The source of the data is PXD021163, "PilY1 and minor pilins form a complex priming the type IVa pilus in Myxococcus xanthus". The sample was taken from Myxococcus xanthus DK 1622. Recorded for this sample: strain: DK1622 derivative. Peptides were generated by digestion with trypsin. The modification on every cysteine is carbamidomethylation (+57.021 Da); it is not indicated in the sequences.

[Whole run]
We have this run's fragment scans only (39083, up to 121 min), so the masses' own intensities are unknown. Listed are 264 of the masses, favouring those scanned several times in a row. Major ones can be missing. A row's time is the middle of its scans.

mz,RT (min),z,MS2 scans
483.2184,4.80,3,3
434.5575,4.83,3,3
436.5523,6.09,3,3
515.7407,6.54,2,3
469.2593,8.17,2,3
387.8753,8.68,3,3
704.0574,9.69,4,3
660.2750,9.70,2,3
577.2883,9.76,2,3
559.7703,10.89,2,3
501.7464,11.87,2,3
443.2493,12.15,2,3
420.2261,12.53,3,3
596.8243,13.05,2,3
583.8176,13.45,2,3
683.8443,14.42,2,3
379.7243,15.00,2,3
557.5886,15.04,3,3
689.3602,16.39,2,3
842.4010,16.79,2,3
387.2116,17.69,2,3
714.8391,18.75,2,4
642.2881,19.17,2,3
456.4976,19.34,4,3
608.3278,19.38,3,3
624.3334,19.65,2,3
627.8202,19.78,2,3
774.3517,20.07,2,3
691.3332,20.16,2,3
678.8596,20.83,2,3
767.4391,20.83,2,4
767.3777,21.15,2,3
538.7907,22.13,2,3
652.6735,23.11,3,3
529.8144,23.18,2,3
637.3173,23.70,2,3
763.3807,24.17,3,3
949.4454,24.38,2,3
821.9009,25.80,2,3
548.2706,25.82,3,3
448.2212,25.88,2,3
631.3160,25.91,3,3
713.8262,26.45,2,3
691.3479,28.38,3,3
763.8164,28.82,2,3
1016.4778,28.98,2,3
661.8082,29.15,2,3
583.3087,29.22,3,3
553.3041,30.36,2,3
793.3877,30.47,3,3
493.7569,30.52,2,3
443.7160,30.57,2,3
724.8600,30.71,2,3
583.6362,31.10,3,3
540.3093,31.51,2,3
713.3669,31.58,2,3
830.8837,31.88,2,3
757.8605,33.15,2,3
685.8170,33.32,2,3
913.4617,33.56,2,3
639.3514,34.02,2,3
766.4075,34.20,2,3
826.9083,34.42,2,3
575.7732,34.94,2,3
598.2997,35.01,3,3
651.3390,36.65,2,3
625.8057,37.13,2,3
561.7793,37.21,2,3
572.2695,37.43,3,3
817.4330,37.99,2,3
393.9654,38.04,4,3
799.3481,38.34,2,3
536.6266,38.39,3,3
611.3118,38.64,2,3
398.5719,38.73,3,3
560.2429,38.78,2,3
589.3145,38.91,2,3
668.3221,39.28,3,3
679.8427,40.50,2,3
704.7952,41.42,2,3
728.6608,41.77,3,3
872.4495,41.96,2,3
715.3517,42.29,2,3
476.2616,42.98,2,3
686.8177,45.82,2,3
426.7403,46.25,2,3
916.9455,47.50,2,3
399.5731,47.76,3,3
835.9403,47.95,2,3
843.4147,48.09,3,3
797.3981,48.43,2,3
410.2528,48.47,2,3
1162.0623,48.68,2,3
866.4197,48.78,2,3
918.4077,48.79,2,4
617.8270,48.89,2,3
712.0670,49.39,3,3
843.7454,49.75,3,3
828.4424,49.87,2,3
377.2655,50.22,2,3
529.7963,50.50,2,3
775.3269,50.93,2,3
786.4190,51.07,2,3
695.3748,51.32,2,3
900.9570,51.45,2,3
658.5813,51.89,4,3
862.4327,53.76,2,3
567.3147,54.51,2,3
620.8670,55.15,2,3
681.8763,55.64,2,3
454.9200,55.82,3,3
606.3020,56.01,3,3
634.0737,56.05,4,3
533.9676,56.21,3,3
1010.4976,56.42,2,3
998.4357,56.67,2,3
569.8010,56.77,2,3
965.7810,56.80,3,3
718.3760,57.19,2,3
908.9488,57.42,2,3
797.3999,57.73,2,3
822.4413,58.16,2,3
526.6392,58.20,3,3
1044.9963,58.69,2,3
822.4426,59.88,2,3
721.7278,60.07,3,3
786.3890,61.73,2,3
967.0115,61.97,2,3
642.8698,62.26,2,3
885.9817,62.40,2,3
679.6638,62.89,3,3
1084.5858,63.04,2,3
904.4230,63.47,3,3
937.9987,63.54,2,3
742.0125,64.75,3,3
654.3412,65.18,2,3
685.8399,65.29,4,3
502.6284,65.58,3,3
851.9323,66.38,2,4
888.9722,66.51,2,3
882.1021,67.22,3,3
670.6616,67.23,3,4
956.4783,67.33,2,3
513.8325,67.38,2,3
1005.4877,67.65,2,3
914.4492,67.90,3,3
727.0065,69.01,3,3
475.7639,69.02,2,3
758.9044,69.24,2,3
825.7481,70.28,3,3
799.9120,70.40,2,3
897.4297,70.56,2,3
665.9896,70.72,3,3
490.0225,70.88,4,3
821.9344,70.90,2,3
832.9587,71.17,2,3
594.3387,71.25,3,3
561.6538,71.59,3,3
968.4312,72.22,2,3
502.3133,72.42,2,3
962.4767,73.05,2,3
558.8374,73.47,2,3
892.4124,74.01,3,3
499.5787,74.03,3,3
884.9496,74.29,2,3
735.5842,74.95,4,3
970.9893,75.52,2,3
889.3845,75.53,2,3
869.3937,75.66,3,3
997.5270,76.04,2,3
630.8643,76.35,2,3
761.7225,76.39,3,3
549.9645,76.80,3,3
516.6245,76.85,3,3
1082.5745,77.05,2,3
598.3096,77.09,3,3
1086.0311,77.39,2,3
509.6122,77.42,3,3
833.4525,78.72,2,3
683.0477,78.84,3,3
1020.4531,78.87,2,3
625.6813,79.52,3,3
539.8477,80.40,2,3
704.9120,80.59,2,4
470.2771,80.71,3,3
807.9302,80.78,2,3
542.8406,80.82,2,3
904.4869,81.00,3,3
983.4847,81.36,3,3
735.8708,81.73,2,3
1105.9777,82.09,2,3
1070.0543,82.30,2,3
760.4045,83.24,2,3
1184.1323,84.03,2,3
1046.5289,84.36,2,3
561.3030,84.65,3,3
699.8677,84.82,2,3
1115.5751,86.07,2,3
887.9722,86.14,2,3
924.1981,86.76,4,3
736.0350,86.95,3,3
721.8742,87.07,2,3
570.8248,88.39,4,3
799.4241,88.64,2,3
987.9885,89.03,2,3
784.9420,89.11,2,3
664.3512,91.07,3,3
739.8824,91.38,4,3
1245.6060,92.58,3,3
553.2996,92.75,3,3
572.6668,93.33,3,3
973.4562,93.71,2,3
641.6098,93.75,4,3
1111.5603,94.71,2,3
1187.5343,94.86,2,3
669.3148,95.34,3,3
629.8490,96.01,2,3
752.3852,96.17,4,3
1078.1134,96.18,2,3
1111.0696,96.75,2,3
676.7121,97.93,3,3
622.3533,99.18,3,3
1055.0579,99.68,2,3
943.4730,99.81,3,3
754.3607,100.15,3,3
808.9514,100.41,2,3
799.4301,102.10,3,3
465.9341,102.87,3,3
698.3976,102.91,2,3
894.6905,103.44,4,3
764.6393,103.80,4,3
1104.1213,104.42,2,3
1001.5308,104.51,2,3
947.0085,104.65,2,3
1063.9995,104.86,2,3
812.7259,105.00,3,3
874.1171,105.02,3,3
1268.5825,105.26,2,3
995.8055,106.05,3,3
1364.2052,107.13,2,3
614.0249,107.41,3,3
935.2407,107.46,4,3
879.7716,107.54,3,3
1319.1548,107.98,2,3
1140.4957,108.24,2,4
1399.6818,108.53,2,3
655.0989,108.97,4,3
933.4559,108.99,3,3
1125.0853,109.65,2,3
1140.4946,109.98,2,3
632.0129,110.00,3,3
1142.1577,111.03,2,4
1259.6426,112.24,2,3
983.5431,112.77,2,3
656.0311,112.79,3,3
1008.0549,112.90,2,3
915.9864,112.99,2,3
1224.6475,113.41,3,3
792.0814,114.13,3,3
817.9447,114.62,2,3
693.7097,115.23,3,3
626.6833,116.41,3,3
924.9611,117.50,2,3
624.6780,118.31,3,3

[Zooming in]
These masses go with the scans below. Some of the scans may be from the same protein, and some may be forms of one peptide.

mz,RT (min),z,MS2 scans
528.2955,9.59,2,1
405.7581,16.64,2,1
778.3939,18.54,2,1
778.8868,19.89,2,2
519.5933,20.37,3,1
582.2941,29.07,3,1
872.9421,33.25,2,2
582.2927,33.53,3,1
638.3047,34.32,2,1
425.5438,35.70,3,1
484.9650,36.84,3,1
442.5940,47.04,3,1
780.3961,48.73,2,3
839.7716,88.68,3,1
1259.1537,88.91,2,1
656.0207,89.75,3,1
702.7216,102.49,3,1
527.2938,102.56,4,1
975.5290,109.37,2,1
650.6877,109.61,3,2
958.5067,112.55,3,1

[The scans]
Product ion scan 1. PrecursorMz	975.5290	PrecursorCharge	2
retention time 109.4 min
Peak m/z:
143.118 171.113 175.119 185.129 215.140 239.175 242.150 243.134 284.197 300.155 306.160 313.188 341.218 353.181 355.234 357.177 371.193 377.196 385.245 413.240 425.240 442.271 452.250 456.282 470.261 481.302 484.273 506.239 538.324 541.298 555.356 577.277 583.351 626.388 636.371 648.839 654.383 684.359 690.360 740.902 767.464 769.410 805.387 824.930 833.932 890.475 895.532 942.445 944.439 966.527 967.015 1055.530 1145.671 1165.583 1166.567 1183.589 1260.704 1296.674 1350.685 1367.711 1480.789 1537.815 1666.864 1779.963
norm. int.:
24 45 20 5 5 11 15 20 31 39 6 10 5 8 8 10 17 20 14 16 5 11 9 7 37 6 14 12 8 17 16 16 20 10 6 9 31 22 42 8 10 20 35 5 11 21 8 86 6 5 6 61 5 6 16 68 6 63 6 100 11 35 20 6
Labelled peaks:
y1 +R 175.119
y2 +M 306.160
y3 +A 377.196
y4 +E 506.239
y5 +A 577.277
y6 +L 690.360
y7 +D 805.387
y8 +H 942.445
y9 +I 1055.530
y10 +Q 1183.589
y11 +L 1296.674
y11^2 648.839
y12 +A 1367.711
y12^2 684.359
y13 +I 1480.789
y13^2 740.902
y14 +G 1537.815
y14^2 769.410
y15 +E 1666.864
y15^2 833.932
y16^2 +L 890.475
b2 +AV 171.113
b3 +L 284.197
b4 +E 413.240
b5 +G 470.261
b6 +I 583.351
b7 +A 654.383
b8 +L 767.464
b9 +Q 895.532
b11 +IH 1145.671
b12 +D 1260.704
y10-H2O 1165.583
y10-NH3 1166.567
y12-NH3 1350.685
y15-H2O^2 824.930
b5-H2O 452.250
b7-H2O 636.371
a2 143.118
a4 385.245
a7 626.388
precursor-H2O^2 966.527
precursor-NH3^2 967.015
internal-IA 185.129
internal-LE-CO 215.140
internal-LQ 242.150
internal-LE 243.134
internal-LEG 300.155
internal-ALQ 313.188
internal-LQI 355.234
internal-EGIA 371.193
Proposed sequence: AVLEGIALQIHDLAEAMR [firm]
From: Glycerol kinase (glpK, Q1CXI5)

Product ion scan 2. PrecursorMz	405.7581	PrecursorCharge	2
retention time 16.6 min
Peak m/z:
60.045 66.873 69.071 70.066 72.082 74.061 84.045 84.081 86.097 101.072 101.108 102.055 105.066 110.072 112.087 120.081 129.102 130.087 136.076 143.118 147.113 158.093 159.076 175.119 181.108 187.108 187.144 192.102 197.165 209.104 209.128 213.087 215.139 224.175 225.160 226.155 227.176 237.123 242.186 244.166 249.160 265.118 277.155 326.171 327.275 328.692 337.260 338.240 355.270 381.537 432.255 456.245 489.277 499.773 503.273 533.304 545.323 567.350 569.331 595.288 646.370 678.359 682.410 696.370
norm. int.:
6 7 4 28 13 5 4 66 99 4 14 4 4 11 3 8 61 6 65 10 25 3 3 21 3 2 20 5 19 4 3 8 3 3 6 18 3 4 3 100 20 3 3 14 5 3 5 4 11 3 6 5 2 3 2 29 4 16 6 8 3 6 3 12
Labelled peaks:
y1 +K 147.113
y2 +P 244.166
y4 +PD 456.245
y5 +L 569.331
y6 +I 682.410
b2 +KI 242.186
b3 +L 355.270
b5 +PD 567.350
y1-H2O 129.102
y1-NH3 130.087
y2-H2O 226.155
b2-H2O 224.175
b2-NH3 225.160
b3-H2O 337.260
b3-NH3 338.240
a1 101.108
a3 327.275
internal-LPD 326.171
immonium P 70.066
immonium K-NH3 84.081
immonium L/I 86.097
Proposed sequence: KILPDPK [firm]
From: Small ribosomal subunit protein uS7 (rpsG, Q1D778)

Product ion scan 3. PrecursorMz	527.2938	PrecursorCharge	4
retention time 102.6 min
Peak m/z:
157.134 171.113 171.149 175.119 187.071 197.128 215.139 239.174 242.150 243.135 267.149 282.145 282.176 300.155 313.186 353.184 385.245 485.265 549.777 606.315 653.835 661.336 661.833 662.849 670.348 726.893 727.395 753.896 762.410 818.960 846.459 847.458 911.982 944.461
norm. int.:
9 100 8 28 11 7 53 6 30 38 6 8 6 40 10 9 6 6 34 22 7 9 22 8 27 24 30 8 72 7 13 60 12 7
Compared with scan 1, this peptide measures about 156.10 Da heavier. Recurring here: scan 1's b2 and y1. Moved by the same mass, divided by the ion's charge: scan 1's y6 to 846.459 (y7 here), y11^2 to 726.893 (y12^2 here), y12^2 to 762.410 (y13^2 here), y13^2 to 818.960 (y14^2 here), y14^2 to 847.458 (y15^2 here).
Labelled peaks:
y1 +R 175.119
y4^2 +AMR 267.149
y7 +LAE 846.459
y9^2 +HD 549.777
y10^2 +I 606.315
y11^2 +Q 670.348
y12^2 +L 726.893
y13^2 +A 762.410
y14^2 +I 818.960
y15^2 +G 847.458
y16^2 +E 911.982
b2 +AV 171.113
y8-NH3 944.461
y11-H2O^2 661.336
y11-NH3^2 661.833
y13-NH3^2 753.896
internal-EG 187.071
internal-LE-CO 215.139
internal-LQ 242.150
internal-LE 243.135
internal-LEG-H2O 282.145
internal-LEG 300.155
internal-ALQ 313.186
y12^2+i 727.395
Proposed sequence: AVLEGIALQIHDLAEAMRR [firm]
From: Glycerol kinase (glpK, Q1CXI5)

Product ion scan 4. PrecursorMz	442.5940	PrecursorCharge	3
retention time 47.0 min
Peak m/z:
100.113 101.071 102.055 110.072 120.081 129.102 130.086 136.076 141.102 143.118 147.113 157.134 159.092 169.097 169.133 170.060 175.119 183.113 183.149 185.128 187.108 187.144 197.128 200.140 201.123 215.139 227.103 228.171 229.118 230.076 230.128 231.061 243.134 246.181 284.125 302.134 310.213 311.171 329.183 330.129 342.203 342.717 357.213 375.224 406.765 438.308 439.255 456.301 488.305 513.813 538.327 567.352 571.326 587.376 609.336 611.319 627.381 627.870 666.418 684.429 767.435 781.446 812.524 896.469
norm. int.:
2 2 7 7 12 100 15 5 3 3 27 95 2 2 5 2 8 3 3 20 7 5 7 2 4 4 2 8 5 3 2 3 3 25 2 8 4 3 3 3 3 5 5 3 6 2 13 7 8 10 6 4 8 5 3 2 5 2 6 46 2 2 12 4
Labelled peaks:
y1 +K 147.113
y2 +V 246.181
y3 +E 375.224
y4 +L 488.305
y5 +V 587.376
y6 +P 684.429
y6^2 342.717
y7 +K 812.524
y7^2 406.765
y8^2 +V 456.301
y9^2 +N[Deamidated] 513.813
y10^2 +D 571.326
y11^2 +L 627.870
b2 +AL 185.128
y1-H2O 129.102
y1-NH3 130.086
y2-H2O 228.171
y3-H2O 357.213
y6-H2O 666.418
a2 157.134
internal-PV-CO 169.133
internal-PV 197.128
internal-LD-CO 201.123
internal-LE-CO 215.139
internal-LD 229.118
internal-DN[Deamidated] 231.061
internal-LE 243.134
internal-PVL 310.213
internal-DN[Deamidated]V 330.129
internal-VLE 342.203
internal-KPVL 438.308
internal-PVLE 439.255
internal-PVLEV 538.327
immonium E 102.055
Proposed sequence: ALDN[Deamidated]VKPVLEVK [firm]
From: Small ribosomal subunit protein uS7 (rpsG, Q1D778)

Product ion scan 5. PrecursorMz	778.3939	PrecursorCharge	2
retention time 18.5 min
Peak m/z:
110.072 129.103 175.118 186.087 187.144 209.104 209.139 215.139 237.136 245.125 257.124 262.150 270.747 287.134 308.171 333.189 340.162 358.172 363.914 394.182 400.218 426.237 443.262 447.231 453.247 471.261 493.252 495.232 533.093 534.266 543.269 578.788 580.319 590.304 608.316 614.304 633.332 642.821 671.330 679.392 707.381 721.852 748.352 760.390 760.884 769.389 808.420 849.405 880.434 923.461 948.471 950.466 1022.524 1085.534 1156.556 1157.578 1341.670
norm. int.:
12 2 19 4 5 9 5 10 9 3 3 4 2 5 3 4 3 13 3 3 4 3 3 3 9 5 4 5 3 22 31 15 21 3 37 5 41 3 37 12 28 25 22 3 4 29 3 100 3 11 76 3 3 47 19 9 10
Labelled peaks:
y1 +R 175.118
y2 +S 262.150
y3 +A 333.189
y4 +N 447.231
y5 +S 534.266
y6 +V 633.332
y7 +D 748.352
y8 +T 849.405
y9 +V 948.471
y10 +H 1085.534
y10^2 543.269
y11 +A 1156.556
y11^2 578.788
y12^2 +A 614.304
y13^2 +G 642.821
y14^2 +G 671.330
y15^2 +T 721.852
b2 +LT 215.139
b5 +GGA 400.218
b6 +A 471.261
b7 +H 608.316
b8 +V 707.381
b9 +T 808.420
b10 +D 923.461
b11 +V 1022.524
y2-NH3 245.125
b6-H2O 453.247
b7-H2O 590.304
a2 187.144
a6 443.262
a7 580.319
a8 679.392
precursor-H2O^2 769.389
internal-NA 186.087
internal-AH 209.104
internal-HV-CO 209.139
internal-HV 237.136
internal-GGAA 257.124
internal-TGGA 287.134
internal-AHV 308.171
immonium H 110.072
Proposed sequence: LTGGAAHVTDVSNASR [firm]
From: Glycerol kinase (glpK, Q1CXI5)

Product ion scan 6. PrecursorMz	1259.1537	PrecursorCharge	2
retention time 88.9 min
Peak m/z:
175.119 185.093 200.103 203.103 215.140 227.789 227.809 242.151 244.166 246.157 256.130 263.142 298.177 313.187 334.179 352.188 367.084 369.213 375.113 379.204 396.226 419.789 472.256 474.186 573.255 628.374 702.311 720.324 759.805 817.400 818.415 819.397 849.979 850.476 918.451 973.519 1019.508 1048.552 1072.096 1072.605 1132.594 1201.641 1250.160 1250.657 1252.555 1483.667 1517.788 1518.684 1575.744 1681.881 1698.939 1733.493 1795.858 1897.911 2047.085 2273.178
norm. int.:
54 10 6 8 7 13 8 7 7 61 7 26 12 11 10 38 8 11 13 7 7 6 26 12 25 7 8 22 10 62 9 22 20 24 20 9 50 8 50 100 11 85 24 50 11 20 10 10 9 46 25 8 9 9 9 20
Labelled peaks:
y1 +R 175.119
y2 +A 246.157
y4 +PE 472.256
y8 1048.552
y16 1698.939
y16^2 849.979
y20^2 1072.096
y23^2 +SGD 1201.641
b4 375.113
b5 +V 474.186
b6 +V 573.255
b7 +F 720.324
b8 +V 819.397
y16-NH3 1681.881
b7-H2O 702.311
precursor-H2O^2 1250.160
precursor-NH3^2 1250.657
internal-LAG 242.151
internal-ALAG 313.187
y16^2+i 850.476
y20^2+i 1072.605
Proposed sequence: DSGDVVFVPALAGLGAPHWRPEAR [good]
From: Glycerol kinase (glpK, Q1CXI5)

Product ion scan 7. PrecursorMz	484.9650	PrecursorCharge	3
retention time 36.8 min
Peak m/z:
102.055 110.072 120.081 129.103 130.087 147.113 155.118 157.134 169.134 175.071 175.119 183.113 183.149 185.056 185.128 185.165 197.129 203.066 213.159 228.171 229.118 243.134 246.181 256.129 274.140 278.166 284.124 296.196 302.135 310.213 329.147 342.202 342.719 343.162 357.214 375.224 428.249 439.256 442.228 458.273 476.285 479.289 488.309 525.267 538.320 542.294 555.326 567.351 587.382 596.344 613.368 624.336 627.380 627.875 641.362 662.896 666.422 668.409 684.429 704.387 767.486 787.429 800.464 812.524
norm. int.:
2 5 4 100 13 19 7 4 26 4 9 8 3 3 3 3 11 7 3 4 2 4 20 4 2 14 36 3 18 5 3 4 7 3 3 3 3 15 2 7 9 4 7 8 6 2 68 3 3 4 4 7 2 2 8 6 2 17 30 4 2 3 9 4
Relative to scan 4, the neutral mass is about 127.11 Da heavier. The peaks in common include that scan's y1, y2, y3, y4, y5, y6, y6^2 and y7.
Labelled peaks:
y1 +K 147.113
y2 +V 246.181
y3 +E 375.224
y4 +L 488.309
y5 +V 587.382
y6 +P 684.429
y6^2 342.719
y7 +K 812.524
y11^2 627.380
y12^2 +A 662.896
b4 428.249
b5 +N 542.294
b6 +V 641.362
y1-H2O 129.103
y1-NH3 130.087
y2-H2O 228.171
y3-H2O 357.214
y6-H2O 666.422
b2-NH3 183.113
b3-NH3 296.196
b5-NH3 525.267
b6-NH3 624.336
a6 613.368
precursor-NH3^3 479.289
internal-PVL 310.213
internal-DNV 329.147
internal-VLE 342.202
internal-LDN 343.162
internal-PVLE 439.256
internal-LDNV 442.228
internal-PVLEV 538.320
immonium E 102.055
Proposed sequence: KALDNVKPVLEVK [firm]
From: Small ribosomal subunit protein uS7 (rpsG, Q1D778)
Looks chimeric with: DSVLPPSVR (2+), giving y1 175.119, b2 203.066, b3 302.135, y4 458.273, y5 555.326, y6 668.409

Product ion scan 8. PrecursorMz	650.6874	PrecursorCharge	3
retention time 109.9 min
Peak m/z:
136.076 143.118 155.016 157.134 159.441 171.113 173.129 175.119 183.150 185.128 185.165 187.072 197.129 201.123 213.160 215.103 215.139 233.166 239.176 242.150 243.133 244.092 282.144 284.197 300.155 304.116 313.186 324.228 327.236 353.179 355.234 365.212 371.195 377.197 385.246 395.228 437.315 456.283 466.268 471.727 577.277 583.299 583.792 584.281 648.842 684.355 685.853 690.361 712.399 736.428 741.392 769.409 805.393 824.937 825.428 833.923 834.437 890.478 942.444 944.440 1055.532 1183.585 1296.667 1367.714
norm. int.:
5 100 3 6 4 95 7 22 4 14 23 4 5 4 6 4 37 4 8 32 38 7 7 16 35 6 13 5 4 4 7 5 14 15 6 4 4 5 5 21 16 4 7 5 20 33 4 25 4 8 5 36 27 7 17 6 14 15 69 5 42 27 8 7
The same neutral mass as scan 1, at another charge. Recurring here: that scan's y10, y11, y11^2, y12, y12^2, y14^2, y15^2 and y16^2.
Labelled peaks:
y1 +R 175.119
y3 +AM 377.197
y5 +AE 577.277
y6 +L 690.361
y7 +D 805.393
y8 +H 942.444
y8^2 471.727
y9 +I 1055.532
y10 +Q 1183.585
y11 +L 1296.667
y11^2 648.842
y12 +A 1367.714
y12^2 684.355
y14^2 +GI 769.409
y15^2 +E 833.923
y16^2 +L 890.478
b2 +AV 171.113
b3 +L 284.197
y10-H2O^2 583.299
y10-NH3^2 583.792
y15-H2O^2 824.937
y15-NH3^2 825.428
b4-H2O 395.228
a2 143.118
internal-IA-CO 157.134
internal-IA 185.128
internal-VL-CO 185.165
internal-EG 187.072
internal-VL 213.160
internal-LE-CO 215.139
internal-LQ 242.150
internal-LE 243.133
internal-LEG-H2O 282.144
internal-LEG 300.155
internal-ALQ 313.186
internal-LQI 355.234
internal-EGIA 371.195
Proposed sequence: AVLEGIALQIHDLAEAMR [firm]
From: Glycerol kinase (glpK, Q1CXI5)

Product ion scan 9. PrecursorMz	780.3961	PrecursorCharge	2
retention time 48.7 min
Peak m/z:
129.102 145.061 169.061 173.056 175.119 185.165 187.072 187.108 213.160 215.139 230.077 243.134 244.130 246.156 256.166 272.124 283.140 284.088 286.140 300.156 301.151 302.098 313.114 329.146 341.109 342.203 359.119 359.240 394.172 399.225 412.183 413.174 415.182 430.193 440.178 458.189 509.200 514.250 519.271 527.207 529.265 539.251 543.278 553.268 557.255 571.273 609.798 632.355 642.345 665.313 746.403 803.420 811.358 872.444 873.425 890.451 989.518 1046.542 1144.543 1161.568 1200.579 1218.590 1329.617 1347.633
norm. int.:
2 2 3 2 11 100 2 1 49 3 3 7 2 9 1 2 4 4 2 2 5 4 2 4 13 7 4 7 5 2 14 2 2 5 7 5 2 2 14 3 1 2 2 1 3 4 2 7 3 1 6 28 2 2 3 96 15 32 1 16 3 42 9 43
Labelled peaks: -
Proposed sequence: unknown

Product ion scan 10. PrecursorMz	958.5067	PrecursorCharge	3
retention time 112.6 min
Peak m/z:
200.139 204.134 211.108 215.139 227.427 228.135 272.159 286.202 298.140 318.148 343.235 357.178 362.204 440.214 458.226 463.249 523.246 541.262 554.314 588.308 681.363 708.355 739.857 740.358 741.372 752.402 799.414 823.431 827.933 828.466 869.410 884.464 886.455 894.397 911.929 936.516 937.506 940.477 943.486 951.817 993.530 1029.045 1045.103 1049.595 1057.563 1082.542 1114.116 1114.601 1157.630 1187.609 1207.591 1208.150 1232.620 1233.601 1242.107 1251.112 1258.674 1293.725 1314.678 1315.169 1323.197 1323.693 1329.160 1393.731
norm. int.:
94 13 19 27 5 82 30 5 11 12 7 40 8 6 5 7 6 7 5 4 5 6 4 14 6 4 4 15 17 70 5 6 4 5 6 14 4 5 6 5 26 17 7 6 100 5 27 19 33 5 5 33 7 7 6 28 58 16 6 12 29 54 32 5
Labelled peaks:
y7 828.466
y8 +D 943.486
y15^2 799.414
y16^2 +G 827.933
y17^2 +L 884.464
y19^2 +AF 993.530
y20^2 +A 1029.045
y21^2 +G 1057.563
y22^2 +L 1114.116
y23^2 +S 1157.630
y24^2 +T 1208.150
y25^2 +T 1258.674
y26^2 +E 1323.197
b2 +NL 228.135
b3 +E 357.178
b4 +T 458.226
y8-H2O^2 463.249
b2-NH3 211.108
b4-H2O 440.214
b5-H2O 541.262
b7-H2O 741.372
b10-H2O 940.477
b14-H2O 1314.678
a2 200.139
internal-PEA 298.140
y26^2+i 1323.693
Proposed sequence: NLETTSLGAAFLGGLGAGIWDSPEAIRR via the M+1 peak [good]
From: Glycerol kinase (glpK, Q1CXI5)

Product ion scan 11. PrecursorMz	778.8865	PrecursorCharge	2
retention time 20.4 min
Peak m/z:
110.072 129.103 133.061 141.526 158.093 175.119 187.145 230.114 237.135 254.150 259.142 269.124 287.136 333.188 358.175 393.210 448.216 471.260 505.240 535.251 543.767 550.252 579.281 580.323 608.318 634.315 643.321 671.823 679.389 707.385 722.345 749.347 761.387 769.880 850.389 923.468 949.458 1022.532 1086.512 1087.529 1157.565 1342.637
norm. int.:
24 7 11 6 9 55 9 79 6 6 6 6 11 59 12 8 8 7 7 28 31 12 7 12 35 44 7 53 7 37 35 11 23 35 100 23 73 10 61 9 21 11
Relative to scan 5, the neutral mass is about 0.99 Da heavier. Shared peaks include that scan's b6, b7, b8, b10, b11, y1 and y3. Shifted by that mass: scan 5's y4 to 448.216, y5 to 535.251, y6 to 634.315, y7 to 749.347, y8 to 850.389.
Labelled peaks:
y1 +R 175.119
y3 +AS 333.188
y4 +N[Deamidated] 448.216
y5 +S 535.251
y6 +V 634.315
y7 +D 749.347
y8 +T 850.389
y9 +V 949.458
y10 +H 1086.512
y10^2 543.767
y11 +A 1157.565
y11^2 579.281
y13^2 +GA 643.321
y14 +G 1342.637
y14^2 671.823
y15^2 +T 722.345
b6 471.260
b7 +H 608.318
b8 +V 707.385
b10 +TD 923.468
b11 +V 1022.532
y1-NH3 158.093
b3-H2O 254.150
a2 187.145
a7 580.323
a8 679.389
precursor-H2O^2 769.880
internal-HV 237.135
internal-TGGA 287.136
immonium H 110.072
Proposed sequence: LTGGAAHVTDVSN[Deamidated]ASR [firm]
From: Glycerol kinase (glpK, Q1CXI5)

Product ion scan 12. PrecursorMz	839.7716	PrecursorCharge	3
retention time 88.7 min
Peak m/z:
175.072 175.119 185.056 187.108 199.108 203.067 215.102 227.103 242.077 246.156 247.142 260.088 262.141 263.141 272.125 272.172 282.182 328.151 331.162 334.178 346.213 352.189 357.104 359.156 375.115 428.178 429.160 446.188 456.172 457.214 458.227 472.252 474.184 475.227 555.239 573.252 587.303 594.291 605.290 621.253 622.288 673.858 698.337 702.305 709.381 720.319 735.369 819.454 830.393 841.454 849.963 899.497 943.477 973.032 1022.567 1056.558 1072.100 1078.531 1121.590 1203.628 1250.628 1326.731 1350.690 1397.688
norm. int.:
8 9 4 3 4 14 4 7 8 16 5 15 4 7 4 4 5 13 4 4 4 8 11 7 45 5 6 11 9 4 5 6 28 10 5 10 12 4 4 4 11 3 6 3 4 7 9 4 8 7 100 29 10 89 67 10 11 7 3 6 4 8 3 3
Same neutral mass as scan 6, in a different charge state and at about the same time. Shared peaks include scan 6's b5, b6, b7, y1, y2, y4, y16^2 and y20^2.
Labelled peaks:
y1 +R 175.119
y2 +A 246.156
y4 +PE 472.252
y12^2 673.858
y13^2 +A 709.381
y16^2 +PAL 849.963
y17^2 +V 899.497
y18^2 +F 973.032
y19^2 +V 1022.567
y20^2 +V 1072.100
b2 +DS 203.067
b3 +G 260.088
b4 +D 375.115
b5 +V 474.184
b6 +V 573.252
b7 +F 720.319
y16-NH3^2 841.454
b2-H2O 185.056
b3-H2O 242.077
b4-H2O 357.104
b5-H2O 456.172
b6-H2O 555.239
b7-H2O 702.305
a2 175.072
a5 446.188
internal-DV-CO 187.108
internal-PE-CO 199.108
internal-DV 215.102
internal-PE 227.103
internal-VF 247.142
internal-GDV 272.125
internal-PAL 282.182
internal-VVF 346.213
internal-SGDV 359.156
Proposed sequence: DSGDVVFVPALAGLGAPHWRPEAR [firm]
From: Glycerol kinase (glpK, Q1CXI5)

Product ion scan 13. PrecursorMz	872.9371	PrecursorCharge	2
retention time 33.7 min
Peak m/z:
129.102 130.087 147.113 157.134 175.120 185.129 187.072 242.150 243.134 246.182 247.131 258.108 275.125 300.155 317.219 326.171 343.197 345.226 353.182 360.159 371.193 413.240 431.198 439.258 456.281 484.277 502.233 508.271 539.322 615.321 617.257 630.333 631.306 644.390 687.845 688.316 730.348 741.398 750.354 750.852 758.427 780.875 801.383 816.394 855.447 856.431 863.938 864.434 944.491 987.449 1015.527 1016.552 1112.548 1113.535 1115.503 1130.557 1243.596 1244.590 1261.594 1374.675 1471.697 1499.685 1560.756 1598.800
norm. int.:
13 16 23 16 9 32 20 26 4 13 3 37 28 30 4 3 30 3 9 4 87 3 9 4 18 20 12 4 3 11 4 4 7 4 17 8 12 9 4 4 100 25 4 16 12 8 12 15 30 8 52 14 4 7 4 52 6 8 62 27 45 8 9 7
Labelled peaks:
y1 +K 147.113
y2 +V 246.182
y3 +A 317.219
y6 +RGN 644.390
y7 +N 758.427
y9 +AN[Deamidated] 944.491
y10 +A 1015.527
y10^2 508.271
y11 +D 1130.557
y12 +M 1261.594
y12^2 631.306
y13 +I 1374.675
y13^2 687.845
y15 +GE 1560.756
y15^2 780.875
y16^2 +A 816.394
b2 +LA 185.129
b3 +G 242.150
b4 +E 371.193
b5 +I 484.277
b6 +M 615.321
b7 +D 730.348
b8 +A 801.383
b10 +AN[Deamidated] 987.449
b15 1499.685
b15^2 750.354
y1-H2O 129.102
y1-NH3 130.087
y7-NH3 741.398
y8-NH3 856.431
y11-H2O 1112.548
y11-NH3 1113.535
y12-H2O 1243.596
b4-H2O 353.182
a2 157.134
a4 343.197
a5 456.281
a15 1471.697
precursor-H2O^2 863.938
internal-GE 187.072
internal-EI 243.134
internal-AGE 258.108
internal-GEI 300.155
internal-IMD 360.159
internal-GEIM 431.198
b15^2+i 750.852
precursor-H2O^2+i 864.434
y12-H2O+i 1244.590
Proposed sequence: LAGEIMDAAN[Deamidated]NRGNAVK [firm]
From: Small ribosomal subunit protein uS7 (rpsG, Q1D778)

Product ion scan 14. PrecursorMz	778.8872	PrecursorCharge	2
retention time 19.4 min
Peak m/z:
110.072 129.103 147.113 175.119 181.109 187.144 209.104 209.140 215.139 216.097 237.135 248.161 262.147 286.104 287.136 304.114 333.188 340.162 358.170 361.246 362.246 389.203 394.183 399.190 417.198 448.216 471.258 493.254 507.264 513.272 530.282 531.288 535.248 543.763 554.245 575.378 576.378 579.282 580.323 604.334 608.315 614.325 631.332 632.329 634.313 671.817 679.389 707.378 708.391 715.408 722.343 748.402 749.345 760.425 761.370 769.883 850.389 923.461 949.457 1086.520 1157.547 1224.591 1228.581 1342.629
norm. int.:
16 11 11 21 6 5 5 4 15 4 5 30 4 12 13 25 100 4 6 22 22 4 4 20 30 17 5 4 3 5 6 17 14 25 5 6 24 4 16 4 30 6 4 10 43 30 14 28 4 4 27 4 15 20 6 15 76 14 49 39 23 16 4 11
The same precursor as scan 11. The peaks in common include scan 11's y9, y10, y10^2, y11, y11^2, y14, y14^2 and y15^2.
Labelled peaks:
y1 +R 175.119
y2 +S 262.147
y3 +A 333.188
y4 +N[Deamidated] 448.216
y5 +S 535.248
y6 +V 634.313
y7 +D 749.345
y8 +T 850.389
y9 +V 949.457
y10 +H 1086.520
y10^2 543.763
y11 +A 1157.547
y11^2 579.282
y12 +A 1228.581
y14 +GG 1342.629
y14^2 671.817
y15^2 +T 722.343
b2 +LT 215.139
b6 471.258
b7 +H 608.315
b8 +V 707.378
b10 +TD 923.461
b13 +VSN[Deamidated] 1224.591
a2 187.144
a7 580.323
a8 679.389
precursor-H2O^2 769.883
internal-AH-CO 181.109
internal-AH 209.104
internal-HV-CO 209.140
internal-TGG 216.097
internal-HV 237.135
internal-TGGA 287.136
immonium H 110.072
Proposed sequence: LTGGAAHVTDVSN[Deamidated]ASR [firm]
From: Glycerol kinase (glpK, Q1CXI5)

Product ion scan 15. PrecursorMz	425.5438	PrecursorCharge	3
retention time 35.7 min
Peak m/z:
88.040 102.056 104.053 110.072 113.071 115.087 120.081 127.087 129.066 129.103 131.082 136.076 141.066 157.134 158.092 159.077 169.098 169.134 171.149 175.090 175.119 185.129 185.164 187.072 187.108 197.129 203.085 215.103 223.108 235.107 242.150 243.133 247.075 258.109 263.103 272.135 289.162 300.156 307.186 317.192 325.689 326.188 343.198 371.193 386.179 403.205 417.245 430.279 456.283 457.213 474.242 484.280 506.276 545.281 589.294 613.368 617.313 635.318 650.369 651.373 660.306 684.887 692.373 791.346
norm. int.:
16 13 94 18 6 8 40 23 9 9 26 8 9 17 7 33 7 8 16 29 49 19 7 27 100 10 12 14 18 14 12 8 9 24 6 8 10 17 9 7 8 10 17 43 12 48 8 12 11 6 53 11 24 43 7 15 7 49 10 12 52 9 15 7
Against scan 13, this peptide measures about 470.25 Da lighter. Shared peaks include scan 13's b2, b3, b4 and b5. Moved by the same mass: that scan's y9 to 474.242 (y4 here), y10 to 545.281 (y5 here), y11 to 660.306 (y6 here), y12 to 791.346 (y7 here).
Labelled peaks:
y1 +R 175.119
y2 +N 289.162
y3 +N 403.205
y4 +A 474.242
y5 +A 545.281
y6 +D 660.306
y7 +M 791.346
b2 +LA 185.129
b3 +G 242.150
b4 +E 371.193
b5 +I 484.280
y1-NH3 158.092
y2-NH3 272.135
y3-NH3 386.179
y4-NH3 457.213
a2 157.134
a4 343.198
a5 456.283
internal-AGE 258.109
internal-GEI 300.156
immonium D 88.040
immonium E 102.056
immonium M 104.053
Proposed sequence: LAGEIMDAANNR [firm]
From: Small ribosomal subunit protein uS7 (rpsG, Q1D778)

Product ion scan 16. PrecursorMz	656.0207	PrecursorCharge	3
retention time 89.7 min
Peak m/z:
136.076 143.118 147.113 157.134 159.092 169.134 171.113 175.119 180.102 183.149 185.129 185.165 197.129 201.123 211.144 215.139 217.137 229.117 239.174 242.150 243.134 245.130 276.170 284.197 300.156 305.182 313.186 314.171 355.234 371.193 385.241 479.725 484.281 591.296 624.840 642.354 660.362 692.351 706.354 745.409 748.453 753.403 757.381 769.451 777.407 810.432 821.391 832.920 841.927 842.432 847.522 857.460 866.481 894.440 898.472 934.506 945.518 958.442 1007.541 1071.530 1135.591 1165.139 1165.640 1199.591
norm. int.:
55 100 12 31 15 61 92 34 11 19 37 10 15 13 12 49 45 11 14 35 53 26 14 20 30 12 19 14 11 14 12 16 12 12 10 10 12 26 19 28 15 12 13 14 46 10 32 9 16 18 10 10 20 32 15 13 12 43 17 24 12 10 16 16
Compared with scan 1, the neutral mass is about 16.00 Da heavier. Recurring here: that scan's b2, b3 and y1. Shifted by that mass: that scan's y6 to 706.354, y7 to 821.391, y8 to 958.442, y9 to 1071.530, y10 to 1199.591.
Labelled peaks:
y1 +R 175.119
y6 706.354
y7 +D 821.391
y8 +H 958.442
y8^2 479.725
y9 +I 1071.530
y10 +Q 1199.591
y12^2 +AL 692.351
y14^2 +GI 777.407
y15^2 +E 841.927
y16^2 +L 898.472
b2 +AV 171.113
b3 +L 284.197
y6-CH4SO 642.354
y7-CH4SO 757.381
y8-CH4SO 894.440
y10-CH4SO 1135.591
y10-H2O^2 591.296
y12-CH4SO^2 660.362
y14-CH4SO^2 745.409
y15-H2O^2 832.920
a2 143.118
internal-GIA 242.150
internal-LEG 300.156
internal-ALQ 313.186
internal-LAE 314.171
internal-LQI 355.234
internal-EGIA 371.193
y15^2+i 842.432
Proposed sequence: AVLEGIALQIHDLAEAM[Oxidation]R [firm]
From: Glycerol kinase (glpK, Q1CXI5)

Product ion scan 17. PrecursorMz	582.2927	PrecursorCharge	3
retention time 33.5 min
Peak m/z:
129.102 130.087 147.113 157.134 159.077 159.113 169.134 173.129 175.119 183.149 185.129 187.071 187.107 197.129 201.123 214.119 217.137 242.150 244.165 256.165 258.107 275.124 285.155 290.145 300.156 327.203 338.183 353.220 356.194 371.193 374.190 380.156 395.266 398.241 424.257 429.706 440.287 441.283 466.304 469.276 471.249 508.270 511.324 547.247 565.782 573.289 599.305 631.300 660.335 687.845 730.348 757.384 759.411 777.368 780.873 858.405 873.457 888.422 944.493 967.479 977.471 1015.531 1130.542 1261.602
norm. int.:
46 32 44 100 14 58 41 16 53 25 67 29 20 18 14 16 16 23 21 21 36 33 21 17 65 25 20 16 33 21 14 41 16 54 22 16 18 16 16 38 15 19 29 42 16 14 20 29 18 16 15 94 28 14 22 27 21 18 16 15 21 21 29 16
The same neutral mass as scan 13, at another charge and at about the same time. A modification may sit on another residue here, which would move the fragments between the two sites. Recurring here: that scan's y1, y9, y10, y10^2, y12, y12^2, y13^2 and y15^2.
Labelled peaks:
y1 +K 147.113
y3^2 +AV 159.113
y7 759.411
y8 +N 873.457
y9 +A 944.493
y10 +A 1015.531
y10^2 508.270
y11^2 +D 565.782
y12 +M 1261.602
y12^2 631.300
y13^2 +I 687.845
y15^2 +GE 780.873
b2 +LA 185.129
b3 +G 242.150
b4 +E 371.193
b7 +IMD 730.348
y1-H2O 129.102
y1-NH3 130.087
a2 157.134
internal-AGE 258.107
internal-GEI 300.156
Proposed sequence: LAGEIMDAANNRGN[Deamidated]AVK [tentative]; or LAGEIMDAANN[Deamidated]RGNAVK [speculative]
Same sequence; the site is what is uncertain.
From: Small ribosomal subunit protein uS7 (rpsG, Q1D778)

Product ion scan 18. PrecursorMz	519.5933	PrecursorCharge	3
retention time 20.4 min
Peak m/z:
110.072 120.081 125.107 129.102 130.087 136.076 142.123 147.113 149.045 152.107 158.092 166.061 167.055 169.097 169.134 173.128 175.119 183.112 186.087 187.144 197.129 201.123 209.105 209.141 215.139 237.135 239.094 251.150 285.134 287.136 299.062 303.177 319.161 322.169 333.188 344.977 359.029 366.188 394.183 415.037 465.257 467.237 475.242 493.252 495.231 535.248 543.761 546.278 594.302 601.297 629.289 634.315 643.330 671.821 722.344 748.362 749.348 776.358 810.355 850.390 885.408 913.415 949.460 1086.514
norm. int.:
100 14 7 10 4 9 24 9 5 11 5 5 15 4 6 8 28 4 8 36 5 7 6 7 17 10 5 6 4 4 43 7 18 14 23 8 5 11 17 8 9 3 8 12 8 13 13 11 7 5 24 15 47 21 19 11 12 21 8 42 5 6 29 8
The same neutral mass as scan 11, in a different charge state and at about the same time. Shared peaks include scan 11's y6, y7, y8, y9, y10, y10^2, y14^2 and y15^2.
Labelled peaks:
y1 +R 175.119
y3 +AS 333.188
y5 +SN[Deamidated] 535.248
y6 +V 634.315
y7 +D 749.348
y8 +T 850.390
y9 +V 949.460
y10 +H 1086.514
y10^2 543.761
y14^2 671.821
y15^2 +T 722.344
b2 +LT 215.139
y1-NH3 158.092
b2-H2O 197.129
b12-H2O^2 546.278
a2 187.144
internal-VT-CO 173.128
internal-VT-H2O 183.112
internal-GGA 186.087
internal-VT 201.123
internal-AH 209.105
internal-HV-CO 209.141
internal-HV 237.135
internal-TGGA 287.136
immonium H 110.072
Proposed sequence: LTGGAAHVTDVSN[Deamidated]ASR [firm]
From: Glycerol kinase (glpK, Q1CXI5)

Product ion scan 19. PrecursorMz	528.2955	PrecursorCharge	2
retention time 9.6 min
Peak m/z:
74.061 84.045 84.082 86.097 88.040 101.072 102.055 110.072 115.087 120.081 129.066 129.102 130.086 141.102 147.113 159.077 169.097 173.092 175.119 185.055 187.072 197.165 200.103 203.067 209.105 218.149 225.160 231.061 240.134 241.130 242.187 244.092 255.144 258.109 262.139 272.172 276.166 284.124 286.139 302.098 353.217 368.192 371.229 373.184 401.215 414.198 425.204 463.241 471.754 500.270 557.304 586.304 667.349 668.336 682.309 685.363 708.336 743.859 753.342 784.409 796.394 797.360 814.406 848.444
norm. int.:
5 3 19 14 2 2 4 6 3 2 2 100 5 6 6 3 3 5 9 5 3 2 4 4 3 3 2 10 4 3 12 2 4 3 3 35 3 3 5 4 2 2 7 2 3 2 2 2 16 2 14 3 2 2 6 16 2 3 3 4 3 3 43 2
Labelled peaks:
y1 +R 175.119
y2 +P 272.172
y3 +E 401.215
y5 +GV 557.304
y6 +Q 685.363
y7 +E 814.406
y8^2 +K 471.754
b2 +LK 242.187
b3 +E 371.229
y2-NH3 255.144
y6-H2O 667.349
y6-NH3 668.336
y7-H2O 796.394
y8-NH3^2 463.241
b2-NH3 225.160
b3-H2O 353.217
internal-EQ 258.109
internal-GVE 286.139
internal-EQGV 414.198
immonium E-H2O 84.045
immonium K-NH3 84.082
immonium L/I 86.097
immonium Q 101.072
immonium E 102.055
Proposed sequence: LKEQGVEPR [firm]
From: Glycerol kinase (glpK, Q1CXI5)

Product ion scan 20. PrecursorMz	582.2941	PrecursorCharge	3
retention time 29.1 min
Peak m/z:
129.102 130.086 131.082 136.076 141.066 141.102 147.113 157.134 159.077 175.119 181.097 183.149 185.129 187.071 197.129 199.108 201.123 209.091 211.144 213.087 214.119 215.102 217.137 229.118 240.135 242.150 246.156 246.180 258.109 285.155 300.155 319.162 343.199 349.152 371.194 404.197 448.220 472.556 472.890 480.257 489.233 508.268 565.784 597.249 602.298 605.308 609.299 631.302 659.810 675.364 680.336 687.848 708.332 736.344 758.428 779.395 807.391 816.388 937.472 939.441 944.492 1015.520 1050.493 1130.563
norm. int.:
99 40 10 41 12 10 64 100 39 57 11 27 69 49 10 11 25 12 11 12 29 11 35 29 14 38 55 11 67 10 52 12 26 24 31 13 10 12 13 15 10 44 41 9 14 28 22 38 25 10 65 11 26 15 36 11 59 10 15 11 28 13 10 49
Same neutral mass as scan 13, at another charge, but 5 min earlier. The peaks in common include that scan's y7, y9, y10, y10^2, y11, y12^2, y13^2 and y16^2.
Labelled peaks:
y1 +K 147.113
y2 +V 246.180
y7 758.428
y9 +AN[Deamidated] 944.492
y10 +A 1015.520
y10^2 508.268
y11 +D 1130.563
y11^2 565.784
y12^2 +M 631.302
y13^2 +I 687.848
y16^2 +AGE 816.388
b2 +LA 185.129
b3 +G 242.150
b4 +E 371.194
y1-H2O 129.102
y1-NH3 130.086
y16-H2O^2 807.391
a2 157.134
a4 343.199
internal-AGE 258.109
internal-NAV 285.155
internal-GEI 300.155
Proposed sequence: LAGEIMDAAN[Deamidated]NRGNAVK [good]
From: Small ribosomal subunit protein uS7 (rpsG, Q1D778)

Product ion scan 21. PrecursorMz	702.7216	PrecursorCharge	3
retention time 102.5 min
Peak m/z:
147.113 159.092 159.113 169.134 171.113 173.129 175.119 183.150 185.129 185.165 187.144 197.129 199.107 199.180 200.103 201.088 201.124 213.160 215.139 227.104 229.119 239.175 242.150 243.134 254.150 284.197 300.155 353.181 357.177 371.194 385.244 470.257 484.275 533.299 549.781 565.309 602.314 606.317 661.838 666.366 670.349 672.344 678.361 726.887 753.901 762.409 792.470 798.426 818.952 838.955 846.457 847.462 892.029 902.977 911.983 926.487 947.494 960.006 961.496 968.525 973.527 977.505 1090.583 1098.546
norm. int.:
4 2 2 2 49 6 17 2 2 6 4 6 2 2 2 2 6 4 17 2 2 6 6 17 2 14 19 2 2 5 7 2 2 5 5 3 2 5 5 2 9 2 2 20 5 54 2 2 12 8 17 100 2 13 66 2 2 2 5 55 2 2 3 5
Same neutral mass as scan 3, at another charge and at about the same time. Shared peaks include scan 3's y9^2, y10^2, y11^2, y12^2, y13^2, y14^2, y15^2 and y16^2.
Labelled peaks:
y1 +R 175.119
y4 +AMR 533.299
y7 +LAE 846.457
y8 +D 961.496
y9 +H 1098.546
y9^2 549.781
y10^2 +I 606.317
y11^2 +Q 670.349
y12^2 +L 726.887
y13^2 +A 762.409
y14^2 +I 818.952
y15^2 +G 847.462
y16^2 +E 911.983
y17^2 +L 968.525
b2 +AV 171.113
b3 +L 284.197
b5 +EG 470.257
y11-NH3^2 661.838
y13-NH3^2 753.901
y15-NH3^2 838.955
y16-H2O^2 902.977
y17-NH3^2 960.006
internal-IA 185.129
internal-VL-CO 185.165
internal-AE 201.088
internal-DL-CO 201.124
internal-VL 213.160
internal-LE-CO 215.139
internal-DL 229.119
internal-LQ 242.150
internal-LE 243.134
internal-LEG 300.155
internal-EGIA 371.194
Proposed sequence: AVLEGIALQIHDLAEAMRR [firm]
From: Glycerol kinase (glpK, Q1CXI5)

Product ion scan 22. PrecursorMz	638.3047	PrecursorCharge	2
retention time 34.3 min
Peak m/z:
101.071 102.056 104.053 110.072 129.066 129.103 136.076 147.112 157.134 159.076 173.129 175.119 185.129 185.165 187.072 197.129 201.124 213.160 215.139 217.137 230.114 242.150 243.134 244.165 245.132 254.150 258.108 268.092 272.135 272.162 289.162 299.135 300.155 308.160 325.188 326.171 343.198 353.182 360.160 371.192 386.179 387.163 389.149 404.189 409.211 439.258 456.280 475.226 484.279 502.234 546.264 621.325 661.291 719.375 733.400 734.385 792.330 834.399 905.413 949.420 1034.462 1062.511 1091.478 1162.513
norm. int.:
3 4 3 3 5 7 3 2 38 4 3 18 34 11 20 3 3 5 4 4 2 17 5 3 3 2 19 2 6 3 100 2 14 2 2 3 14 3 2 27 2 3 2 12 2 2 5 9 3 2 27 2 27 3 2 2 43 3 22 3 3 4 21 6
Compared with scan 15, the neutral mass is about 0.99 Da heavier. The peaks in common include scan 15's b2, b3, b4, b5, y1 and y2. Moved by the same mass: scan 15's y3 to 404.189, y4 to 475.226, y5 to 546.264, y6 to 661.291, y7 to 792.330.
Labelled peaks:
y1 +R 175.119
y2 +N 289.162
y3 +N[Deamidated] 404.189
y4 +A 475.226
y5 +A 546.264
y6 +D 661.291
y7 +M 792.330
y8 +I 905.413
y9 +E 1034.462
y10 +G 1091.478
y11 +A 1162.513
b2 +LA 185.129
b3 +G 242.150
b4 +E 371.192
b5 +I 484.279
y2-NH3 272.135
y3-H2O 386.179
y3-NH3 387.163
b4-H2O 353.182
a2 157.134
a4 343.198
a5 456.280
internal-AG-CO 101.071
internal-AG 129.066
internal-GE-CO 159.076
internal-GE 187.072
internal-EI-CO 215.139
internal-IM-CO 217.137
internal-EI 243.134
internal-IM 245.132
internal-AGE 258.108
internal-GEI 300.155
internal-IMD 360.160
internal-MDAA 389.149
immonium E 102.056
immonium M 104.053
Proposed sequence: LAGEIMDAAN[Deamidated]NR [firm]
From: Small ribosomal subunit protein uS7 (rpsG, Q1D778)

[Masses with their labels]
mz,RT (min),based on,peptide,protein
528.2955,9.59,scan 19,LKEQGVEPR,glpK
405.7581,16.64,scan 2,KILPDPK,rpsG
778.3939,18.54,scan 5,LTGGAAHVTDVSNASR,glpK
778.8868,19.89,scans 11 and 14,LTGGAAHVTDVSN[Deamidated]ASR,glpK
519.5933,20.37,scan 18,LTGGAAHVTDVSN[Deamidated]ASR,glpK
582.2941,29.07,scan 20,LAGEIMDAAN[Deamidated]NRGNAVK,rpsG
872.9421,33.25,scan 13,LAGEIMDAAN[Deamidated]NRGNAVK,rpsG
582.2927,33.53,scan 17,LAGEIMDAANNRGN[Deamidated]AVK (site uncertain),rpsG
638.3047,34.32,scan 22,LAGEIMDAAN[Deamidated]NR,rpsG
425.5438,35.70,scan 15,LAGEIMDAANNR,rpsG
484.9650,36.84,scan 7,KALDNVKPVLEVK,rpsG
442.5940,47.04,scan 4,ALDN[Deamidated]VKPVLEVK,rpsG
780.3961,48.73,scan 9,unlabelled,-
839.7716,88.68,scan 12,DSGDVVFVPALAGLGAPHWRPEAR,glpK
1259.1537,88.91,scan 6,DSGDVVFVPALAGLGAPHWRPEAR,glpK
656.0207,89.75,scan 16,AVLEGIALQIHDLAEAM[Oxidation]R,glpK
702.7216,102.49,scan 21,AVLEGIALQIHDLAEAMRR,glpK
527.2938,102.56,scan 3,AVLEGIALQIHDLAEAMRR,glpK
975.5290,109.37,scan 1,AVLEGIALQIHDLAEAMR,glpK
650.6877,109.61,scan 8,AVLEGIALQIHDLAEAMR,glpK
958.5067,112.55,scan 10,NLETTSLGAAFLGGLGAGIWDSPEAIRR via the M+1 peak,glpK

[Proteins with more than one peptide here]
- Scans 1, 3, 5, 6, 8, 10, 11, 12, 14, 16, 18, 19 and 21: 6 peptides of Glycerol kinase (glpK, Q1CXI5). These scans cover residues 116-124, 174-189, 341-364, 382-400 and 438-465 of its 496 residues.
- Scans 2, 4, 7, 13, 15, 17, 20 and 22: 5 peptides of Small ribosomal subunit protein uS7 (rpsG, Q1D778). These scans cover residues 11-17, 64-76 and 120-136 of its 156 residues.